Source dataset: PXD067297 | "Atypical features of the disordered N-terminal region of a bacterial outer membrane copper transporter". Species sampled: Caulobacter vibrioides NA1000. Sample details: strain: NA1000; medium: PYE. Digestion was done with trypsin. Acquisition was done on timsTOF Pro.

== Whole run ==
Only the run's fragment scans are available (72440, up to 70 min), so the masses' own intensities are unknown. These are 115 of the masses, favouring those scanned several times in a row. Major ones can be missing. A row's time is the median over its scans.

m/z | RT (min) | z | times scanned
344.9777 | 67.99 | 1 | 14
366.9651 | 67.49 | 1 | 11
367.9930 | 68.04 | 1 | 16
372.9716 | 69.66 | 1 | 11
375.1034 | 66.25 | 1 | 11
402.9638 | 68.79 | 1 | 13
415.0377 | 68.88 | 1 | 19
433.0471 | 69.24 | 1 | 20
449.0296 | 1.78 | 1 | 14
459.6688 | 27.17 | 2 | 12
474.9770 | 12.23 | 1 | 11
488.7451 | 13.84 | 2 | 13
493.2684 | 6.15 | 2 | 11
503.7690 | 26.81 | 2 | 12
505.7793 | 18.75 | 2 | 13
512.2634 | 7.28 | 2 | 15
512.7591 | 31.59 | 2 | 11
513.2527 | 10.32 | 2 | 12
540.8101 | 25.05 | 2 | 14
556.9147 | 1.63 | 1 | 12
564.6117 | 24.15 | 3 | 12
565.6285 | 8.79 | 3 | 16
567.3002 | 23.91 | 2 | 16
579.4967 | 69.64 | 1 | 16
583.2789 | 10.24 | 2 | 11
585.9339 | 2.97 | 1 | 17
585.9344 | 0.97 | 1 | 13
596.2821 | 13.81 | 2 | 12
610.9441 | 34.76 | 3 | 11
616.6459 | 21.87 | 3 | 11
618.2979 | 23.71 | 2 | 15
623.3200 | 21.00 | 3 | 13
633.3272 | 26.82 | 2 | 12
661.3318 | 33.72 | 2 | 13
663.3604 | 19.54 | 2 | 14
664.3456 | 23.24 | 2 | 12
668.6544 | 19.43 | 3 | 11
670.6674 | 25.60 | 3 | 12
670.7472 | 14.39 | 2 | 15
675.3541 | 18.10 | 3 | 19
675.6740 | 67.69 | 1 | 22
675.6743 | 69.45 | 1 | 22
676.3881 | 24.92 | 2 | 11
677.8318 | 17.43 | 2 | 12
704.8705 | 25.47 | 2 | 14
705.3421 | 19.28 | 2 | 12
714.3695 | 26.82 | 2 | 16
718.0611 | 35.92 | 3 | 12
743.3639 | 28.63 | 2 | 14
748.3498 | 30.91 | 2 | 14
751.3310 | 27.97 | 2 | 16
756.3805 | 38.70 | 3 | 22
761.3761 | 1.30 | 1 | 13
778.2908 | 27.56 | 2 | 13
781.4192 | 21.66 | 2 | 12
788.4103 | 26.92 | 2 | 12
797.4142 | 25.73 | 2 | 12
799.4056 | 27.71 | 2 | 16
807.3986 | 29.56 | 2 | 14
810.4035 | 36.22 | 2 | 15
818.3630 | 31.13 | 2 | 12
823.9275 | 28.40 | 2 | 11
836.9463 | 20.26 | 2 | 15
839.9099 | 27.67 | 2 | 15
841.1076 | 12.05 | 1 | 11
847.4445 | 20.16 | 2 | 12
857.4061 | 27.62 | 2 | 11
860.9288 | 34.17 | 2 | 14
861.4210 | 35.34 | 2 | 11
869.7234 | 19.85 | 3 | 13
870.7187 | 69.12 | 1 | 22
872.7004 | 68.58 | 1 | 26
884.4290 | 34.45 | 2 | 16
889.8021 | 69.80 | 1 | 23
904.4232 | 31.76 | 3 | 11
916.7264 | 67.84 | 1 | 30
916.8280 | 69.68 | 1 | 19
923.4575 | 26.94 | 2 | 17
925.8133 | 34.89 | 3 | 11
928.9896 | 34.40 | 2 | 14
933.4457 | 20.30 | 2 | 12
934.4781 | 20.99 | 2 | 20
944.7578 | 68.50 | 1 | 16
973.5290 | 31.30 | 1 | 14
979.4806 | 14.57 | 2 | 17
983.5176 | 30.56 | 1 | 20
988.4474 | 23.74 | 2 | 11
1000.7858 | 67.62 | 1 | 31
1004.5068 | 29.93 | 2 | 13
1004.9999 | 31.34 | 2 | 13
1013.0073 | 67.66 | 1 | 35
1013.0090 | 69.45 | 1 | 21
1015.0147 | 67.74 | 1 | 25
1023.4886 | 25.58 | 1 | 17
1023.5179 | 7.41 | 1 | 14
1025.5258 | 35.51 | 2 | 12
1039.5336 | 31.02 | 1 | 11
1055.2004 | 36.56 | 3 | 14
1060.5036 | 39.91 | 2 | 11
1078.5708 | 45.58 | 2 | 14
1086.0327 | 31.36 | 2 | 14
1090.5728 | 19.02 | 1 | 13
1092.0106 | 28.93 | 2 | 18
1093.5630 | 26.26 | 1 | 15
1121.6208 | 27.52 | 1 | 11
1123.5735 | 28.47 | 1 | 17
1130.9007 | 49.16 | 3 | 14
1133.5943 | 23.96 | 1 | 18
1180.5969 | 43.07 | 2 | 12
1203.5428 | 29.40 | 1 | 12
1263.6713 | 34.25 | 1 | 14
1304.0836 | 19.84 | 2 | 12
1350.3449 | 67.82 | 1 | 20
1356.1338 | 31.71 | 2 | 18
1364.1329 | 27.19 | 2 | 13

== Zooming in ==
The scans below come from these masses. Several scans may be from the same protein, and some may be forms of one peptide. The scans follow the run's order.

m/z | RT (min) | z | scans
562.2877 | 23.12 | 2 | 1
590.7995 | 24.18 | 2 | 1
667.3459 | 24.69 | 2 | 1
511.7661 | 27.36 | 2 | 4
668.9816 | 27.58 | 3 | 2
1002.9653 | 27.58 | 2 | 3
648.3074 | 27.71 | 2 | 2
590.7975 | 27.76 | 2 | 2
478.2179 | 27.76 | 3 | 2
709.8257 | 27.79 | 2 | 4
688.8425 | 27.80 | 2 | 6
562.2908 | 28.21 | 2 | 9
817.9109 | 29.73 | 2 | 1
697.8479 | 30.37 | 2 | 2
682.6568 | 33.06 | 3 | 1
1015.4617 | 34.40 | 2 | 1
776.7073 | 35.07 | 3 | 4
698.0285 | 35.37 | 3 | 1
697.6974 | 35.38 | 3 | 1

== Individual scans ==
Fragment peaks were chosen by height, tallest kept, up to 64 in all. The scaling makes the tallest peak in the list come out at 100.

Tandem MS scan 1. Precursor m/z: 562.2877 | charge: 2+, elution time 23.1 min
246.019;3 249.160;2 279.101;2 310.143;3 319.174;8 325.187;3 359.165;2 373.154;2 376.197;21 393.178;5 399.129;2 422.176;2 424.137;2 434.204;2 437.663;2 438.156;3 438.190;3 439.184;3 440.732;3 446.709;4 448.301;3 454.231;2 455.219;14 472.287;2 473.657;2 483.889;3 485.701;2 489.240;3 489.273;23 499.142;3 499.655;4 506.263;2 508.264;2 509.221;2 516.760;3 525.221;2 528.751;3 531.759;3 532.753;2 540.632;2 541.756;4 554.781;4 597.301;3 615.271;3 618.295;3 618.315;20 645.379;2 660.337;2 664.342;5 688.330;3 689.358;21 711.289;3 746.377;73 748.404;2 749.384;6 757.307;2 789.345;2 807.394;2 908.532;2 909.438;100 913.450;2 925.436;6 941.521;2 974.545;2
Identified fragments: 909.438 = y9; 746.377 = y8; 489.273 = y5; 689.358 = y7; 376.197 = y4; 618.315 = y6; 455.219 = y9 2+; 319.174 = y3; 446.709 = y9-NH3 2+; 359.165 = y4-NH3; 506.263 = b5
Putative peptide: TLYGAELGGSR
Reliability: 0.99
Protein: TonB-dependent receptor (CCNA_03248, A0A0H3CB68)

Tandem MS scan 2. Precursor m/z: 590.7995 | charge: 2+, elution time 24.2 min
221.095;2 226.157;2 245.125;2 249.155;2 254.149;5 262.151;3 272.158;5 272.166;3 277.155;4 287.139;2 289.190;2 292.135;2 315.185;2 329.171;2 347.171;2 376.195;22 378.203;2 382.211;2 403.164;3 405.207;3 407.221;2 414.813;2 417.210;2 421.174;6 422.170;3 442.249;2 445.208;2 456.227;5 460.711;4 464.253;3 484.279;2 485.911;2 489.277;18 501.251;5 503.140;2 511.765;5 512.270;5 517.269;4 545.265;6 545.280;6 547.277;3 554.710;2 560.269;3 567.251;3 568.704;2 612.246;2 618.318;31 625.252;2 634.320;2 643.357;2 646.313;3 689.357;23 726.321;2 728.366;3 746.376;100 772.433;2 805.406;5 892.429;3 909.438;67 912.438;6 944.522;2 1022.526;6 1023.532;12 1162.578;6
Relative to scan 1, this peptide measures about 57.02 Da heavier. Recurring here: that scan's y4, y5, y6, y7, y8 and y9.
Identified fragments: 746.376 = y8; 909.438 = y9; 618.318 = y6; 689.357 = y7; 376.195 = y4; 489.277 = y5; 421.174 = int(YGAE); 1022.526 = y10; 545.265 = b6-H2O; 512.270 = y10 2+ isotope; 254.149 = b3-H2O; 511.765 = y10 2+; 272.158 = b3; 805.406 = b8; 277.155 = int(LY); 262.151 = y2; 728.366 = y8-H2O; 245.125 = y2-NH3; 417.210 = b4-H2O; 378.203 = int(TLY)
Putative peptide: GTLYGAELGGSR
Reliability: 0.99
Protein: TonB-dependent receptor (CCNA_03248, A0A0H3CB68)

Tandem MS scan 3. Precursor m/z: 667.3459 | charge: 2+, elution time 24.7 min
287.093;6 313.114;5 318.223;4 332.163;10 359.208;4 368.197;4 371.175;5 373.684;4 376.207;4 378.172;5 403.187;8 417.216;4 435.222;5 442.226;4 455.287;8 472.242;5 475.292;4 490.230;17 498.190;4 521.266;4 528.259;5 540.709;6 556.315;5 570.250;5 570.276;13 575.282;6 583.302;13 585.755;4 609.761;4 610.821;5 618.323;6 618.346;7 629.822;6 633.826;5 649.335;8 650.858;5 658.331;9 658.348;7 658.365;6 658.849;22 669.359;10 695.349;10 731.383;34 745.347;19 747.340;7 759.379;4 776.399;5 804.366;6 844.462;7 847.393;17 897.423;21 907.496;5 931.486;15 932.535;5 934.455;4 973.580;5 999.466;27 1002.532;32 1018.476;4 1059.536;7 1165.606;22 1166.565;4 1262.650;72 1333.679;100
Identified fragments: 1333.679 = precursor; 1262.650 = y11; 731.383 = y6; 1002.532 = y9; 999.466 = b9-H2O; 1165.606 = y10; 490.230 = b5; 931.486 = y8; 583.302 = y10 2+; 332.163 = b3; 844.462 = y7; 658.348 = precursor-H2O 2+; 528.259 = int(LNYH); 435.222 = int(YASL)
Putative peptide: APYASLNYHIGK
Reliability: 0.50
Alternatives: APYASINYHIGK (prob. 0.50)
These differ only by I and L, which have the same mass.
Protein: TonB-dependent receptor (CCNA_03248, A0A0H3CB68)

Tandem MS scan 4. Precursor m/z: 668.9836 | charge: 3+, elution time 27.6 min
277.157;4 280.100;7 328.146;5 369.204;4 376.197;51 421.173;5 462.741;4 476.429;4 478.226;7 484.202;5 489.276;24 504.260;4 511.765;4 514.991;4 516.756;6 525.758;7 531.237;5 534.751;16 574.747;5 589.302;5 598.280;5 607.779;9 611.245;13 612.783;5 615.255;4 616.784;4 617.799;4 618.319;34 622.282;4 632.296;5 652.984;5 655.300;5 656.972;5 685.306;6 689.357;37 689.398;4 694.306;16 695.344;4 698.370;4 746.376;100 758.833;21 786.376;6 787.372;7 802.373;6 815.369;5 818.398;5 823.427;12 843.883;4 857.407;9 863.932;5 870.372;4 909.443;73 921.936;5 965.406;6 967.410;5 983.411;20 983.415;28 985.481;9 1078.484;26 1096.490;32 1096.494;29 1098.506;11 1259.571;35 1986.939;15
Relative to scan 2, the neutral mass is about 824.34 Da heavier. Shared peaks include scan 2's y4, y5, y6, y7, y8, y9 and y10 2+. Shifted by that mass: scan 2's b3 to 1096.494 (b10 here).
Identified fragments: 746.376 = y8; 909.443 = y9; 376.197 = y4; 689.357 = y7; 1259.571 = b11; 618.319 = y6; 1096.494 = b10; 983.415 = b9; 1078.484 = b10-H2O; 489.276 = y5; 758.833 = b14 2+; 694.306 = b13 2+; 611.245 = b5; 965.406 = b9-H2O; 685.306 = b13-H2O 2+; 421.173 = int(YGAE); 815.369 = b15 2+; 863.932 = y17 2+; 843.883 = b16 2+; 511.765 = y10 2+
Putative peptide: YDM(+15.99)GKVDGTLYGAELGGSR
Reliability: 0.99
Protein: TonB-dependent receptor (CCNA_03248, A0A0H3CB68)

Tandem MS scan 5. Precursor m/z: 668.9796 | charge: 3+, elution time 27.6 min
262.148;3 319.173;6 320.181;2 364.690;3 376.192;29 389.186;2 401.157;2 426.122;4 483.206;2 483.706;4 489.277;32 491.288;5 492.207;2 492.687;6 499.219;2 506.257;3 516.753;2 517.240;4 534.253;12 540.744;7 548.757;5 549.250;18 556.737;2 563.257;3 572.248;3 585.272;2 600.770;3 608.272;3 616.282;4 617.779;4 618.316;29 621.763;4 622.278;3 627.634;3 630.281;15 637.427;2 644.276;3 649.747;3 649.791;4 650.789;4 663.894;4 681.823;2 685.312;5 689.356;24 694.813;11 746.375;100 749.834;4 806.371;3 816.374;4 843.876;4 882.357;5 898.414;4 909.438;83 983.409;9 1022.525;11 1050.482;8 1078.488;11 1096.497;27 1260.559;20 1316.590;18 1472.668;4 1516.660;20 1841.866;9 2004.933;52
The same precursor as scan 4 and at about the same time. The peaks in common include scan 4's b10, b16 2+, y4, y5, y6, y7, y8 and y9.
Identified fragments: 746.375 = y8; 909.438 = y9; 2004.933 = precursor; 489.277 = y5; 618.316 = y6; 376.192 = y4; 1096.497 = b10; 689.356 = y7; 1516.660 = b14; 1316.590 = b12; 630.281 = b11 2+; 1078.488 = b10-H2O; 1022.525 = y10; 1841.866 = y18; 983.409 = b9; 319.173 = y3; 685.312 = b13-H2O 2+; 882.357 = b8; 548.757 = b10 2+; 621.763 = b11-NH3 2+; 649.791 = b12-H2O 2+; 843.876 = b16 2+; 749.834 = b14-H2O 2+; 806.371 = b15-H2O 2+; 262.148 = y2; 364.690 = y8-H2O 2+; 483.206 = b9-H2O 2+; 492.207 = b9 2+
Putative peptide: YDM(+15.99)GKVDGTLYGAELGGSR
Reliability: 0.99
Protein: TonB-dependent receptor (CCNA_03248, A0A0H3CB68)

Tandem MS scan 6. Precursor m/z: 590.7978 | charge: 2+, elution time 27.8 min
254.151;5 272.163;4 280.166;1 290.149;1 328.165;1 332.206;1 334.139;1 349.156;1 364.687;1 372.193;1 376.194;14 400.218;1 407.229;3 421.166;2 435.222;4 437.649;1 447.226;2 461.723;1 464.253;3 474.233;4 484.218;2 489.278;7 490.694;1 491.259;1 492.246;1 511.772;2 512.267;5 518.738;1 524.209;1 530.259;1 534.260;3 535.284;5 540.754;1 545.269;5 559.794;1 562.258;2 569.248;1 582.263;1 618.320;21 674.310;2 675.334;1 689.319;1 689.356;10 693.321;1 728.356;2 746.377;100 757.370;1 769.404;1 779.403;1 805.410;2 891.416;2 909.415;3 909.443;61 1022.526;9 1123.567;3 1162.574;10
The same precursor as scan 2, but 4 min later. Recurring here: scan 2's y4, y5, y6, y7, y8, y9, y10 and y10 2+.
Identified fragments: 746.377 = y8; 909.443 = y9; 618.320 = y6; 376.194 = y4; 689.356 = y7; 1022.526 = y10; 489.278 = y5; 545.269 = b6-H2O; 254.151 = b3-H2O; 272.163 = b3; 435.222 = b4; 474.233 = b5-H2O; 407.229 = a4; 464.253 = a5; 1123.567 = y11; 674.310 = b7-H2O; 805.410 = b8; 511.772 = y10 2+; 364.687 = y8-H2O 2+; 492.246 = b5
Putative peptide: GTLYGAELGGSR
Reliability: 0.99
Protein: TonB-dependent receptor (CCNA_03248, A0A0H3CB68)

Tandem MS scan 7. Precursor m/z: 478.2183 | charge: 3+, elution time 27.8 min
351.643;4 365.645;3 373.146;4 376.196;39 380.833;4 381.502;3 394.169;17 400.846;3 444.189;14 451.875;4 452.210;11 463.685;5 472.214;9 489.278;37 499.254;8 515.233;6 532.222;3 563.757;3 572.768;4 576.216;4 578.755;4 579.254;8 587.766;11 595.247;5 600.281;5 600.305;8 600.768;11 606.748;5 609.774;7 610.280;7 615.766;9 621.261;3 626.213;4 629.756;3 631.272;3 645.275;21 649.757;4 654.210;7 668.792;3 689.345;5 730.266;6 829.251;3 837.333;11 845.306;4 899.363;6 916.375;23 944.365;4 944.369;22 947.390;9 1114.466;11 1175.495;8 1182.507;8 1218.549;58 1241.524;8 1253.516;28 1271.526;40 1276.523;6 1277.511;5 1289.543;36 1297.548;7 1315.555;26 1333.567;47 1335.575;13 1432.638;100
Identified fragments: none
Putative peptide: no confident match

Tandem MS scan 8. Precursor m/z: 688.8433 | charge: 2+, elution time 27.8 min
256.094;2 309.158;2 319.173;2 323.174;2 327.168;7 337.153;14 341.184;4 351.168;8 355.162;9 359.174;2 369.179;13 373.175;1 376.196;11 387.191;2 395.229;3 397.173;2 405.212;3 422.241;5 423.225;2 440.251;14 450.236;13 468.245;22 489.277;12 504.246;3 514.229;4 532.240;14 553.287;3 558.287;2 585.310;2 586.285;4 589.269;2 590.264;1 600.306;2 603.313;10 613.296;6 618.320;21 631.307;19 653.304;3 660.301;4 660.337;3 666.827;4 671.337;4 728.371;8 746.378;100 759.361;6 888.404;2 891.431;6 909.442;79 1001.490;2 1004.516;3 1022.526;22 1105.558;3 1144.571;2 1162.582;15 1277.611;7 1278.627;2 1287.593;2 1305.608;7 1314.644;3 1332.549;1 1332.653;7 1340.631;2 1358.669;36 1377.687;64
Relative to scan 2, the neutral mass is about 196.09 Da heavier. Shared peaks include scan 2's y4, y5, y6, y8, y9 and y10. Moved by the same mass: scan 2's b3 to 468.245 (b5 here), b8 to 1001.490 (b10 here).
Identified fragments: 746.378 = y8; 909.442 = y9; 1022.526 = y10; 468.245 = b5; 618.320 = y6; 631.307 = b6; 1162.582 = y12; 440.251 = a5; 337.153 = b4-H2O; 369.179 = int(DGT(-18.01)L); 450.236 = b5-H2O; 489.277 = y5; 376.196 = y4; 603.313 = a6; 355.162 = b4; 728.371 = y8-H2O; 327.168 = a4; 1277.611 = y13; 613.296 = b6-H2O; 891.431 = y9-H2O; 759.361 = b8; 405.212 = int(LYGA); 553.287 = y11 2+; 1105.558 = y11; 1004.516 = y10-H2O; 888.404 = b9; 1001.490 = b10; 319.173 = y3; 256.094 = int(DGT(-18.01)); 600.306 = y6-H2O; 1144.571 = y12-H2O
Putative peptide: VDGT(-18.01)LYGAELGGSR
Reliability: 0.90
Protein: TonB-dependent receptor (CCNA_03248, A0A0H3CB68)

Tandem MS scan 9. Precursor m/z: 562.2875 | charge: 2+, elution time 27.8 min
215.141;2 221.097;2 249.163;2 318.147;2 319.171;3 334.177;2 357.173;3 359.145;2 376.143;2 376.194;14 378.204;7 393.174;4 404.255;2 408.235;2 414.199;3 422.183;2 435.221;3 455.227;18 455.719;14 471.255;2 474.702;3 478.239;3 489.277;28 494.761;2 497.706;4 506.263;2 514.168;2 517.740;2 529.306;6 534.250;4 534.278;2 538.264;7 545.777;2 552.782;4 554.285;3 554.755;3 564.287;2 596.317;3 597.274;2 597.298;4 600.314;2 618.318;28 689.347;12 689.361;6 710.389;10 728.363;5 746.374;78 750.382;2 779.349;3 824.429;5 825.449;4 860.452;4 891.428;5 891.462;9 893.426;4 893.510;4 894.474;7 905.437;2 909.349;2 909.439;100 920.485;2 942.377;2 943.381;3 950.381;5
The same precursor as scan 1, but 5 min later. Recurring here: that scan's y3, y4, y5, y6, y7, y8, y9 and y9 2+.
Identified fragments: 909.439 = y9; 746.374 = y8; 618.318 = y6; 489.277 = y5; 455.227 = y9 2+; 376.194 = y4; 378.204 = b3; 689.361 = y7; 728.363 = y8-H2O; 891.428 = y9-H2O; 319.171 = y3; 435.221 = b4; 600.314 = y6-H2O; 215.141 = b2; 506.263 = b5; 334.177 = int(LYG)
Putative peptide: TLYGAELGGSR
Reliability: 0.99
Protein: TonB-dependent receptor (CCNA_03248, A0A0H3CB68)

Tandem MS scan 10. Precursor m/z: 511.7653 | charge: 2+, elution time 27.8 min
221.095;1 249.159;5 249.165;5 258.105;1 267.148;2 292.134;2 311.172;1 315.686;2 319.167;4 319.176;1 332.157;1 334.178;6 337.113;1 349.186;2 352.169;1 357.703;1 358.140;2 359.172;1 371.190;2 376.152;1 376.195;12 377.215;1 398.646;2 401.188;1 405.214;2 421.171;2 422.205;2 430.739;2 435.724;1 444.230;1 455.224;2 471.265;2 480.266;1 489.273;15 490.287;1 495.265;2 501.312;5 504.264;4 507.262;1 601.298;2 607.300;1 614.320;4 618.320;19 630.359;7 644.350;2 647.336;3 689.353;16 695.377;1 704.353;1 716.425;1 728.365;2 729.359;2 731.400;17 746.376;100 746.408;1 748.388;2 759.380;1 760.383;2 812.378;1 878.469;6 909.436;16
Compared with scan 9, the neutral mass is about 101.04 Da lighter. The peaks in common include that scan's y3, y4, y5, y6, y7, y8, y9 and y9 2+. Shifted by that mass: that scan's b4 to 334.178 (b3 here), b5 to 405.214 (b4 here).
Identified fragments: 746.376 = y8; 618.320 = y6; 909.436 = y9; 689.353 = y7; 489.273 = y5; 376.195 = y4; 334.178 = b3; 249.159 = a2; 647.336 = b6; 601.298 = y6-NH3; 728.365 = y8-H2O; 421.171 = int(YGAE); 455.224 = y9 2+; 729.359 = y8-NH3; 371.190 = int(GAEL); 405.214 = b4; 471.265 = y5-H2O; 704.353 = b7; 359.172 = y4-NH3; 377.215 = a4; 319.176 = y3
Putative peptide: LYGAELGGSR
Reliability: 0.99
Protein: TonB-dependent receptor (CCNA_03248, A0A0H3CB68)

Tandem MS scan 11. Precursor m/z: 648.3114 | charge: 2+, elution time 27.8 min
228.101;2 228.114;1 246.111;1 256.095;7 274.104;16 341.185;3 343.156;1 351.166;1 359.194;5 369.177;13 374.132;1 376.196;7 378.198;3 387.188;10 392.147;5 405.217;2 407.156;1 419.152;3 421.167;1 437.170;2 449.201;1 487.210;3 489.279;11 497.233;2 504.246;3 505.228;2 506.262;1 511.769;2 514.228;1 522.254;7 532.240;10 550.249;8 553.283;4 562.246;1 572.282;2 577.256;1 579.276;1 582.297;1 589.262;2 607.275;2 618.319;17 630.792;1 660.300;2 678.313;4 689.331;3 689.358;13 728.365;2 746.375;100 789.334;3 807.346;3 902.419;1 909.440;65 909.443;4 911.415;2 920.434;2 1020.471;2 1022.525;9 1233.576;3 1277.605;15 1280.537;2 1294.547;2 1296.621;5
Against scan 2, this peptide measures about 115.02 Da heavier. Recurring here: that scan's y4, y5, y6, y7, y8, y9, y10 and y10 2+. Shifted by that mass: that scan's b3 to 387.188 (b4 here), b8 to 920.434 (b9 here).
Identified fragments: 746.375 = y8; 618.319 = y6; 274.104 = b3; 369.177 = b4-H2O; 689.358 = y7; 489.279 = y5; 387.188 = b4; 532.240 = b5-H2O; 1022.525 = y10; 550.249 = b5; 256.095 = b3-H2O; 376.196 = y4; 522.254 = a5; 359.194 = a4; 553.283 = y11-H2O 2+; 678.313 = b7; 909.443 = y9; 807.346 = b8; 789.334 = b8-H2O; 920.434 = b9; 728.365 = y8-H2O; 607.275 = b6; 660.300 = b7-H2O; 589.262 = b6-H2O; 511.769 = y10 2+; 405.217 = int(LYGA); 579.276 = a6; 902.419 = b9-H2O; 246.111 = a3; 582.297 = y12-NH3 2+
Putative peptide: DGTLYGAELGGSR
Reliability: 0.99
Protein: TonB-dependent receptor (CCNA_03248, A0A0H3CB68)

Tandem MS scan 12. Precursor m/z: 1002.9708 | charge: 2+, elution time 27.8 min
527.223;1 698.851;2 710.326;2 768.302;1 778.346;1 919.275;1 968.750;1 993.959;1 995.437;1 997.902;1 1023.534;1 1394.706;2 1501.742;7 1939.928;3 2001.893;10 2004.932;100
Identified fragments: 2004.932 = precursor; 1394.706 = y14; 710.326 = b6; 993.959 = precursor-H2O 2+
Putative peptide: YDM(+15.99)GKVDGTLYGAELGGSR
Reliability: 0.60
Protein: TonB-dependent receptor (CCNA_03248, A0A0H3CB68), if the peptide is right

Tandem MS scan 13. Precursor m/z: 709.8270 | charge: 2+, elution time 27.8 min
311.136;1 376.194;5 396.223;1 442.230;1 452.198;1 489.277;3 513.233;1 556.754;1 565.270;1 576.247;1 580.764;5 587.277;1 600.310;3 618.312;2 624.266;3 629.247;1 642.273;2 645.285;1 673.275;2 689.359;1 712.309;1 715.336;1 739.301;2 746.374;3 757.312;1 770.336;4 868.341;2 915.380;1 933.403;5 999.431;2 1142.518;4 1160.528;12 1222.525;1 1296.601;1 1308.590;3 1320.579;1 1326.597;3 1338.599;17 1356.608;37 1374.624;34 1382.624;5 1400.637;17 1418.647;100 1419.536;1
Identified fragments: 1418.647 = precursor; 376.194 = y4; 600.310 = y6-H2O; 489.277 = y5; 746.374 = y8; 618.312 = y6; 673.275 = b6; 689.359 = y7; 645.285 = a6
Putative peptide: VDGTLYGAELGGSR with an aluminium ion in place of three protons (+23.958 Da); the site is not settled
Reliability: 0.40
Protein: TonB-dependent receptor (CCNA_03248, A0A0H3CB68), if the peptide is right

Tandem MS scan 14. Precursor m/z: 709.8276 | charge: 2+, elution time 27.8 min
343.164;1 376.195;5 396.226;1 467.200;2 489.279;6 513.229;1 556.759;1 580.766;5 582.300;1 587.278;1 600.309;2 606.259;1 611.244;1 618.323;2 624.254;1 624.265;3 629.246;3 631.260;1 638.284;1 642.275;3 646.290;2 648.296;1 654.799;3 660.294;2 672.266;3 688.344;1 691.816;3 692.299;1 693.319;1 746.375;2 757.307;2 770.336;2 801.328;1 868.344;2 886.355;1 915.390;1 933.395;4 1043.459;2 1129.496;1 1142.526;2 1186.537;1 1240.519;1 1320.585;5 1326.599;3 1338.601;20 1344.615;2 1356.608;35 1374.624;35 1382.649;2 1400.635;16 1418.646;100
Identified fragments: 1418.646 = precursor; 489.279 = y5; 376.195 = y4; 933.395 = y9; 642.275 = y6; 624.265 = y6-H2O; 660.294 = y13 2+; 770.336 = y8; 467.200 = y9 2+; 1043.459 = b10; 1186.537 = y12-H2O; 915.390 = y9-H2O
Putative peptide: VDGTLYGAELGGSR with an aluminium ion in place of three protons (+23.958 Da) (unlocalised)
Reliability: 0.40
Protein: TonB-dependent receptor (CCNA_03248, A0A0H3CB68), if the peptide is right

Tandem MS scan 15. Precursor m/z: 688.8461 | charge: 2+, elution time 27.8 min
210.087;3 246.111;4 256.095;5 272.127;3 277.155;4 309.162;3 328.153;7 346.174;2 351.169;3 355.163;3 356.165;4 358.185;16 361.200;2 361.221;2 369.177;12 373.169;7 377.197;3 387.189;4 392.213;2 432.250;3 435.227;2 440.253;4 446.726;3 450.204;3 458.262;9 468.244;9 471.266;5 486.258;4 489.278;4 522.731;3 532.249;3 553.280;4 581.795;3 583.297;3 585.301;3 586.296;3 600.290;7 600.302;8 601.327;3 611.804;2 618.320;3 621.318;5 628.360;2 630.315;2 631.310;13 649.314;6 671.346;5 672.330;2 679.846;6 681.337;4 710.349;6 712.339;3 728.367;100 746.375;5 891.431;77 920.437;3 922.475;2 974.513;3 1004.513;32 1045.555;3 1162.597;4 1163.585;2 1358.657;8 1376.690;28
Identified fragments: none
Putative peptide: unidentified

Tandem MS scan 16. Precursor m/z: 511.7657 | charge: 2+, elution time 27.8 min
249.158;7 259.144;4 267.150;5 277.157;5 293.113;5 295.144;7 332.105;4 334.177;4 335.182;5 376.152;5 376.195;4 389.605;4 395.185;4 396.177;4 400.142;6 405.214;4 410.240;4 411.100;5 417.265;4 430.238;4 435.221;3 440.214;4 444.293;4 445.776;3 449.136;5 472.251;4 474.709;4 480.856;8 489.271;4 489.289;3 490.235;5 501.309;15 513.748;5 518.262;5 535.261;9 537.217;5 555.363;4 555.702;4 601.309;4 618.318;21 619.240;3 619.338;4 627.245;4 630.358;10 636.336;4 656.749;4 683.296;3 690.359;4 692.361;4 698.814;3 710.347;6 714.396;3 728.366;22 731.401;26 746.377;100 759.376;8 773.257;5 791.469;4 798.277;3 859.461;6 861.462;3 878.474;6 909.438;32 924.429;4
The same precursor as scan 10 and at about the same time. Shared peaks include that scan's b3, b4, y4, y5, y6, y8 and y9.
Identified fragments: 746.377 = y8; 909.438 = y9; 728.366 = y8-H2O; 618.318 = y6; 249.158 = a2; 277.157 = b2; 472.251 = y5-NH3; 259.144 = b2-H2O; 405.214 = b4; 334.177 = b3; 376.195 = y4; 489.271 = y5
Putative peptide: LYGAELGGSR
Reliability: 0.99
Protein: TonB-dependent receptor (CCNA_03248, A0A0H3CB68)

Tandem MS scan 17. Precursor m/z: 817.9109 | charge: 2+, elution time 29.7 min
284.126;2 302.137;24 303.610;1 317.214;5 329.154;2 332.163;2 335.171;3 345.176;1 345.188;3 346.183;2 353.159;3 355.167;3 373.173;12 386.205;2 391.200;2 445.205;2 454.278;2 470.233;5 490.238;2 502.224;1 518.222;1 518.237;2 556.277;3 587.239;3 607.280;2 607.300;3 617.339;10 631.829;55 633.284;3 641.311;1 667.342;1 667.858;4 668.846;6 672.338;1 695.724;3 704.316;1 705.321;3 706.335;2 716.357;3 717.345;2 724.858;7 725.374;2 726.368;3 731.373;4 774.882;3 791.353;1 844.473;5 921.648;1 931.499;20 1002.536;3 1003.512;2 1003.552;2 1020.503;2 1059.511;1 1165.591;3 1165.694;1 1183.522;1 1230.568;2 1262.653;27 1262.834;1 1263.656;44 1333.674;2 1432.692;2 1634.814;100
Identified fragments: 1634.814 = precursor; 631.829 = y11 2+; 1262.653 = y11; 302.137 = b3; 931.499 = y8; 373.173 = b4; 617.339 = y5; 724.858 = y13 2+; 844.473 = y7; 317.214 = y3; 470.233 = b5; 731.373 = y6; 716.357 = b13 2+; 1002.536 = y9; 355.167 = b4-H2O; 1165.591 = y10; 633.284 = b6; 386.205 = int(ASLN); 332.163 = int(APY); 284.126 = b3-H2O; 454.278 = y4; 1333.674 = y12; 345.176 = a4; 791.353 = b8; 704.316 = b7; 667.342 = y12 2+
Putative peptide: SVDAPYASLNYHIGK
Reliability: 0.50
Alternatives: SVDAPYASINYHIGK (prob. 0.50)
These differ only by I and L, which have the same mass.
Protein: TonB-dependent receptor (CCNA_03248, A0A0H3CB68)

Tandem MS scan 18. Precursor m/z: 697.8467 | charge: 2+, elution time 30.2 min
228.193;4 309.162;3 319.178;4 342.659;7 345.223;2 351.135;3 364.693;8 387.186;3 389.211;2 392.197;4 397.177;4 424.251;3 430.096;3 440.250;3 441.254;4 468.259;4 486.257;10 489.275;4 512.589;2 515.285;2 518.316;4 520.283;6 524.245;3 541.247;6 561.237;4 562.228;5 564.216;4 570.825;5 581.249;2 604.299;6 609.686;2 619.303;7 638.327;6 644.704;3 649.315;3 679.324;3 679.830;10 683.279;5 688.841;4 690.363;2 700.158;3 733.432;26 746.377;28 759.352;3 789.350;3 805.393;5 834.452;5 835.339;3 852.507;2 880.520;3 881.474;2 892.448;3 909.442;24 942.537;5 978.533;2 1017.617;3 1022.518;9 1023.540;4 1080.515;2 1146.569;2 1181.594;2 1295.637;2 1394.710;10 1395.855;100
Compared with scan 8, the neutral mass is about 18.01 Da heavier. The peaks in common include that scan's y3, y5, y8, y9 and y10. Shifted by that mass: that scan's b5 to 486.257, b6 to 649.315, y13 to 1295.637.
Identified fragments: 746.377 = y8; 909.442 = y9; 486.257 = b5; 1022.518 = y10; 364.693 = y8-H2O 2+; 319.178 = y3; 489.275 = y5; 688.841 = precursor-H2O 2+; 649.315 = b6; 759.352 = b8-H2O; 387.186 = int(DGTL); 1295.637 = y13
Putative peptide: VDGTLYGAELGGSR
Reliability: 0.90
Protein: TonB-dependent receptor (CCNA_03248, A0A0H3CB68)

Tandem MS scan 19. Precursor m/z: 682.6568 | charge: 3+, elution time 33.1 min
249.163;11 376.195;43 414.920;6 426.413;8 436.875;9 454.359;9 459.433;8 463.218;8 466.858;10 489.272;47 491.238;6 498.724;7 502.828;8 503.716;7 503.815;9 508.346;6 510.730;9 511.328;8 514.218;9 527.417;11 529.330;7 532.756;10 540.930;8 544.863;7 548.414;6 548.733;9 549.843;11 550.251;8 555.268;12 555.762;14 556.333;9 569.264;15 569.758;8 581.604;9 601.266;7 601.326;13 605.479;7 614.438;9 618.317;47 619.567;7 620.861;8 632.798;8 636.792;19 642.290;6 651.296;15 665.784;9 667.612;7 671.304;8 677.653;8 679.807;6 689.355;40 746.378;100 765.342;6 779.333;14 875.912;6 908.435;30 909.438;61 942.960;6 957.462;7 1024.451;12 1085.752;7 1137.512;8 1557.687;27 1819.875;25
Identified fragments: 746.378 = y8; 909.438 = y9; 489.272 = y5; 618.317 = y6; 376.195 = y4; 689.355 = y7; 1557.687 = b14; 569.264 = b10 2+; 779.333 = b14 2+; 1024.451 = b9; 1137.512 = b10; 503.716 = b9-H2O 2+; 642.290 = b11-NH3 2+; 875.912 = y17-NH3 2+
Putative peptide: YDMGK(+57.02)VDGTLYGAELGGSR
Reliability: 0.35
Protein: TonB-dependent receptor (CCNA_03248, A0A0H3CB68), if the peptide is right

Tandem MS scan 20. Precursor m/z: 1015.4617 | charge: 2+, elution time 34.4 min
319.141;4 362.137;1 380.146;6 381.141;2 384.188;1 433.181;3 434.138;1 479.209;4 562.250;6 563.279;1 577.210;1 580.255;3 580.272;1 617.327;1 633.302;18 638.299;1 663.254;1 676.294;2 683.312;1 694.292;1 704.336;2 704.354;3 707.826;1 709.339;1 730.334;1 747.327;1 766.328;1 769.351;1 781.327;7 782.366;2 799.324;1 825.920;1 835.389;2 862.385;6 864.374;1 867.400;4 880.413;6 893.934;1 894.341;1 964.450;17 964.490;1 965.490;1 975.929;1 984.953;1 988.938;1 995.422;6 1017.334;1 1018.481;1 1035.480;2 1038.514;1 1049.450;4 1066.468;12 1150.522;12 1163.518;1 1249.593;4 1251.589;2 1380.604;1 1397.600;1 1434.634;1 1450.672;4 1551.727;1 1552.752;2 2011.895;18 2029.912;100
Identified fragments: 2029.912 = precursor; 633.302 = y5; 964.450 = y8; 1066.468 = b10; 1150.522 = y10; 781.327 = b7; 880.413 = b8; 995.422 = b9; 862.385 = b8-H2O; 562.250 = b5-H2O; 380.146 = b3; 1450.672 = y13; 1249.593 = y11; 867.400 = y7; 479.209 = b4; 319.141 = y2; 1049.450 = b10-NH3; 580.255 = b5; 433.181 = y3; 704.336 = y6; 676.294 = b6-H2O; 1035.480 = y9; 1163.518 = b11; 362.137 = b3-H2O; 694.292 = b6; 1380.604 = b13-NH3; 1018.481 = y9-NH3; 1397.600 = b13; 1551.727 = y14
Putative peptide: TYDVTNSVDAPYASINYH
Reliability: 0.99
Protein: TonB-dependent receptor (CCNA_03248, A0A0H3CB68)

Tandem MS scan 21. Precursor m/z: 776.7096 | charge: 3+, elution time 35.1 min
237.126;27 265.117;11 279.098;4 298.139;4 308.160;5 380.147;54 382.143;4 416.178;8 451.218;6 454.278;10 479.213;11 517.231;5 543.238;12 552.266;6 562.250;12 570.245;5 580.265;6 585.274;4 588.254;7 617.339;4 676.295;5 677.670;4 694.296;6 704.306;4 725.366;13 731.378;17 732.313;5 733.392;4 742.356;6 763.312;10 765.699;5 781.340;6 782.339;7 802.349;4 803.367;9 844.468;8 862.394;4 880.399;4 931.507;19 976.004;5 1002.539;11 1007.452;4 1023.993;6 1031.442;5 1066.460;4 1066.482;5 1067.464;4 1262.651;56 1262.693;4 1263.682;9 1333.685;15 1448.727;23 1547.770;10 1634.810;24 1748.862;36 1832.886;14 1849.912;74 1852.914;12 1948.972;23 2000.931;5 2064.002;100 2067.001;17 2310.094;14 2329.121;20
Relative to scan 20, the neutral mass is about 298.20 Da heavier. The peaks in common include scan 20's b3, b4, b5, b6, b7, b8 and b10. Shifted by that mass: that scan's y2 to 617.339 (y5 here), y3 to 731.378 (y6 here), y5 to 931.507 (y8 here), y6 to 1002.539 (y9 here), y8 to 1262.651 (y11 here).
Identified fragments: 2064.002 = y19; 1849.912 = y17; 1262.651 = y11; 380.147 = b3; 1748.862 = y16; 237.126 = a2; 1634.810 = y15; 1948.972 = y18; 1448.727 = y13; 931.507 = y8; 731.378 = y6; 1333.685 = y12; 1832.886 = y17-NH3; 562.250 = b5-H2O; 265.117 = b2; 479.213 = b4; 1002.539 = y9; 763.312 = b7-H2O; 454.278 = y4; 1547.770 = y14; 844.468 = y7; 416.178 = int(NSVD); 781.340 = b7; 1023.993 = y19-NH3 2+; 580.265 = b5; 694.296 = b6; 451.218 = a4; 552.266 = a5; 676.295 = b6-H2O; 279.098 = int(YD); 862.394 = b8-H2O; 617.339 = y5; 880.399 = b8; 1067.464 = b10 isotope; 1066.460 = b10
Putative peptide: TYDVTNSVDAPYASINYHIGK
Reliability: 0.99
Protein: TonB-dependent receptor (CCNA_03248, A0A0H3CB68)

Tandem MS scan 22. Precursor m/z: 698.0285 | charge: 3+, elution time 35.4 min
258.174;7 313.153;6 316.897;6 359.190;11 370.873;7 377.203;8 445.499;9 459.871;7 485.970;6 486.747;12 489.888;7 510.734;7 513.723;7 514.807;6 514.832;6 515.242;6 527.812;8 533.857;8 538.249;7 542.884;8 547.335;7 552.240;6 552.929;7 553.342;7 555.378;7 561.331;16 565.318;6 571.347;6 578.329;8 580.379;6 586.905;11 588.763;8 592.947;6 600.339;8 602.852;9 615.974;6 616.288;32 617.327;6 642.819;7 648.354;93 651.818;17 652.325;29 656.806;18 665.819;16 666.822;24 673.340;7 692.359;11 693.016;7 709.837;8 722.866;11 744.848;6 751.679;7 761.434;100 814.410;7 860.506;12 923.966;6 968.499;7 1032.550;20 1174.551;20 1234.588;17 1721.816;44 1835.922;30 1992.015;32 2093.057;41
Identified fragments: 761.434 = y7; 648.354 = y6; 616.288 = b12 2+; 1992.015 = y19; 1835.922 = y17; 1032.550 = y10; 1174.551 = b11; 561.331 = y5; 665.819 = b13 2+; 486.747 = b9 2+; 860.506 = y8; 359.190 = y3-H2O; 377.203 = y3; 617.327 = y12 2+
Putative peptide: VGVISRDMNSDGVISLAETK at M+1
Reliability: 0.99
Protein: TonB-dependent receptor (CCNA_03248, A0A0H3CB68)

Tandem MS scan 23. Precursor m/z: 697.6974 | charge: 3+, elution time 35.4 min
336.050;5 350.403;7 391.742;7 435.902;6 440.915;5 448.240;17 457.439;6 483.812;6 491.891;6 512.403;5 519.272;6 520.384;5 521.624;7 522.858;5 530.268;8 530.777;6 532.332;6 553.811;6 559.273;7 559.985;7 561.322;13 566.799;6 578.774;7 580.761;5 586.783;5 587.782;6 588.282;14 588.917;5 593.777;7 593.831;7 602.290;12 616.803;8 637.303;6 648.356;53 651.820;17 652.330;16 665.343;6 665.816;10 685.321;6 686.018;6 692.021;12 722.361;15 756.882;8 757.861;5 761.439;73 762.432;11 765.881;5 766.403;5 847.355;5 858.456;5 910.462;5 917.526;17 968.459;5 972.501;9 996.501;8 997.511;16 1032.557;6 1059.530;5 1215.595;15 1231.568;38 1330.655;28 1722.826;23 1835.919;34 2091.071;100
Identified fragments: 2091.071 = precursor; 761.439 = y7; 648.356 = y6; 1231.568 = b12; 1835.919 = y17; 1330.655 = b13; 1722.826 = y16; 917.526 = y9; 448.240 = y4; 722.361 = b14 2+; 561.322 = y5; 692.021 = precursor-NH3 3+; 665.816 = b13 2+; 972.501 = b9; 756.882 = b15-H2O 2+; 530.268 = b10 2+; 996.501 = y19 2+; 578.774 = b11-H2O 2+; 587.782 = b11 2+; 1032.557 = y10; 858.456 = b8; 1059.530 = b10; 765.881 = b15 2+
Putative peptide: VGVISRDMNSDGVISLAETK
Reliability: 0.99
Protein: TonB-dependent receptor (CCNA_03248, A0A0H3CB68)

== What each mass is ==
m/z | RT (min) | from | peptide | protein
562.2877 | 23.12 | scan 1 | TLYGAELGGSR | TonB-dependent receptor (A0A0H3CB68)
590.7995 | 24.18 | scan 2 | GTLYGAELGGSR | TonB-dependent receptor (A0A0H3CB68)
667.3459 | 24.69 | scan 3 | APYASLNYHIGK (I or L uncertain) | TonB-dependent receptor (A0A0H3CB68)
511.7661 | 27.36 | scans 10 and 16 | LYGAELGGSR | TonB-dependent receptor (A0A0H3CB68)
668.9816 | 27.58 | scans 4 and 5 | YDM(+15.99)GKVDGTLYGAELGGSR | TonB-dependent receptor (A0A0H3CB68)
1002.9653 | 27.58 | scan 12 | YDM(+15.99)GKVDGTLYGAELGGSR (uncertain) | TonB-dependent receptor (A0A0H3CB68), if the peptide is right
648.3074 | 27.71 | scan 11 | DGTLYGAELGGSR | TonB-dependent receptor (A0A0H3CB68)
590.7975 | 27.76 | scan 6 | GTLYGAELGGSR | TonB-dependent receptor (A0A0H3CB68)
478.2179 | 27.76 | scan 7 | unknown | -
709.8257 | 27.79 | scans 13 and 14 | VDGTLYGAELGGSR plus an aluminium ion in place of three protons (+23.958 Da), site not determined (only a guess) | TonB-dependent receptor (A0A0H3CB68), if the peptide is right
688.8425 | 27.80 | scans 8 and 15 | VDGT(-18.01)LYGAELGGSR | TonB-dependent receptor (A0A0H3CB68)
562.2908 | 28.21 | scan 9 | TLYGAELGGSR | TonB-dependent receptor (A0A0H3CB68)
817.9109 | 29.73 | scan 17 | SVDAPYASLNYHIGK (I or L uncertain) | TonB-dependent receptor (A0A0H3CB68)
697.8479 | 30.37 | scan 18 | VDGTLYGAELGGSR | TonB-dependent receptor (A0A0H3CB68)
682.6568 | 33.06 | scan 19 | YDMGK(+57.02)VDGTLYGAELGGSR (only a guess) | TonB-dependent receptor (A0A0H3CB68), if the peptide is right
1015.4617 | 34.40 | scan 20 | TYDVTNSVDAPYASINYH | TonB-dependent receptor (A0A0H3CB68)
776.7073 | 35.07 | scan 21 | TYDVTNSVDAPYASINYHIGK | TonB-dependent receptor (A0A0H3CB68)
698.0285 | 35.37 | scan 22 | VGVISRDMNSDGVISLAETK at M+1 | TonB-dependent receptor (A0A0H3CB68)
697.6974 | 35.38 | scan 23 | VGVISRDMNSDGVISLAETK | TonB-dependent receptor (A0A0H3CB68)

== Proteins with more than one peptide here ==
- Scans 1, 2, 3, 4, 5, 6, 8, 9, 10, 11, 16, 17, 18, 20, 21, 22 and 23: 11 peptides of TonB-dependent receptor (CCNA_03248, A0A0H3CB68). These scans cover residues 499-519 and 528-566 of its 837 residues. Scans 12, 13, 14 and 19 may belong here too.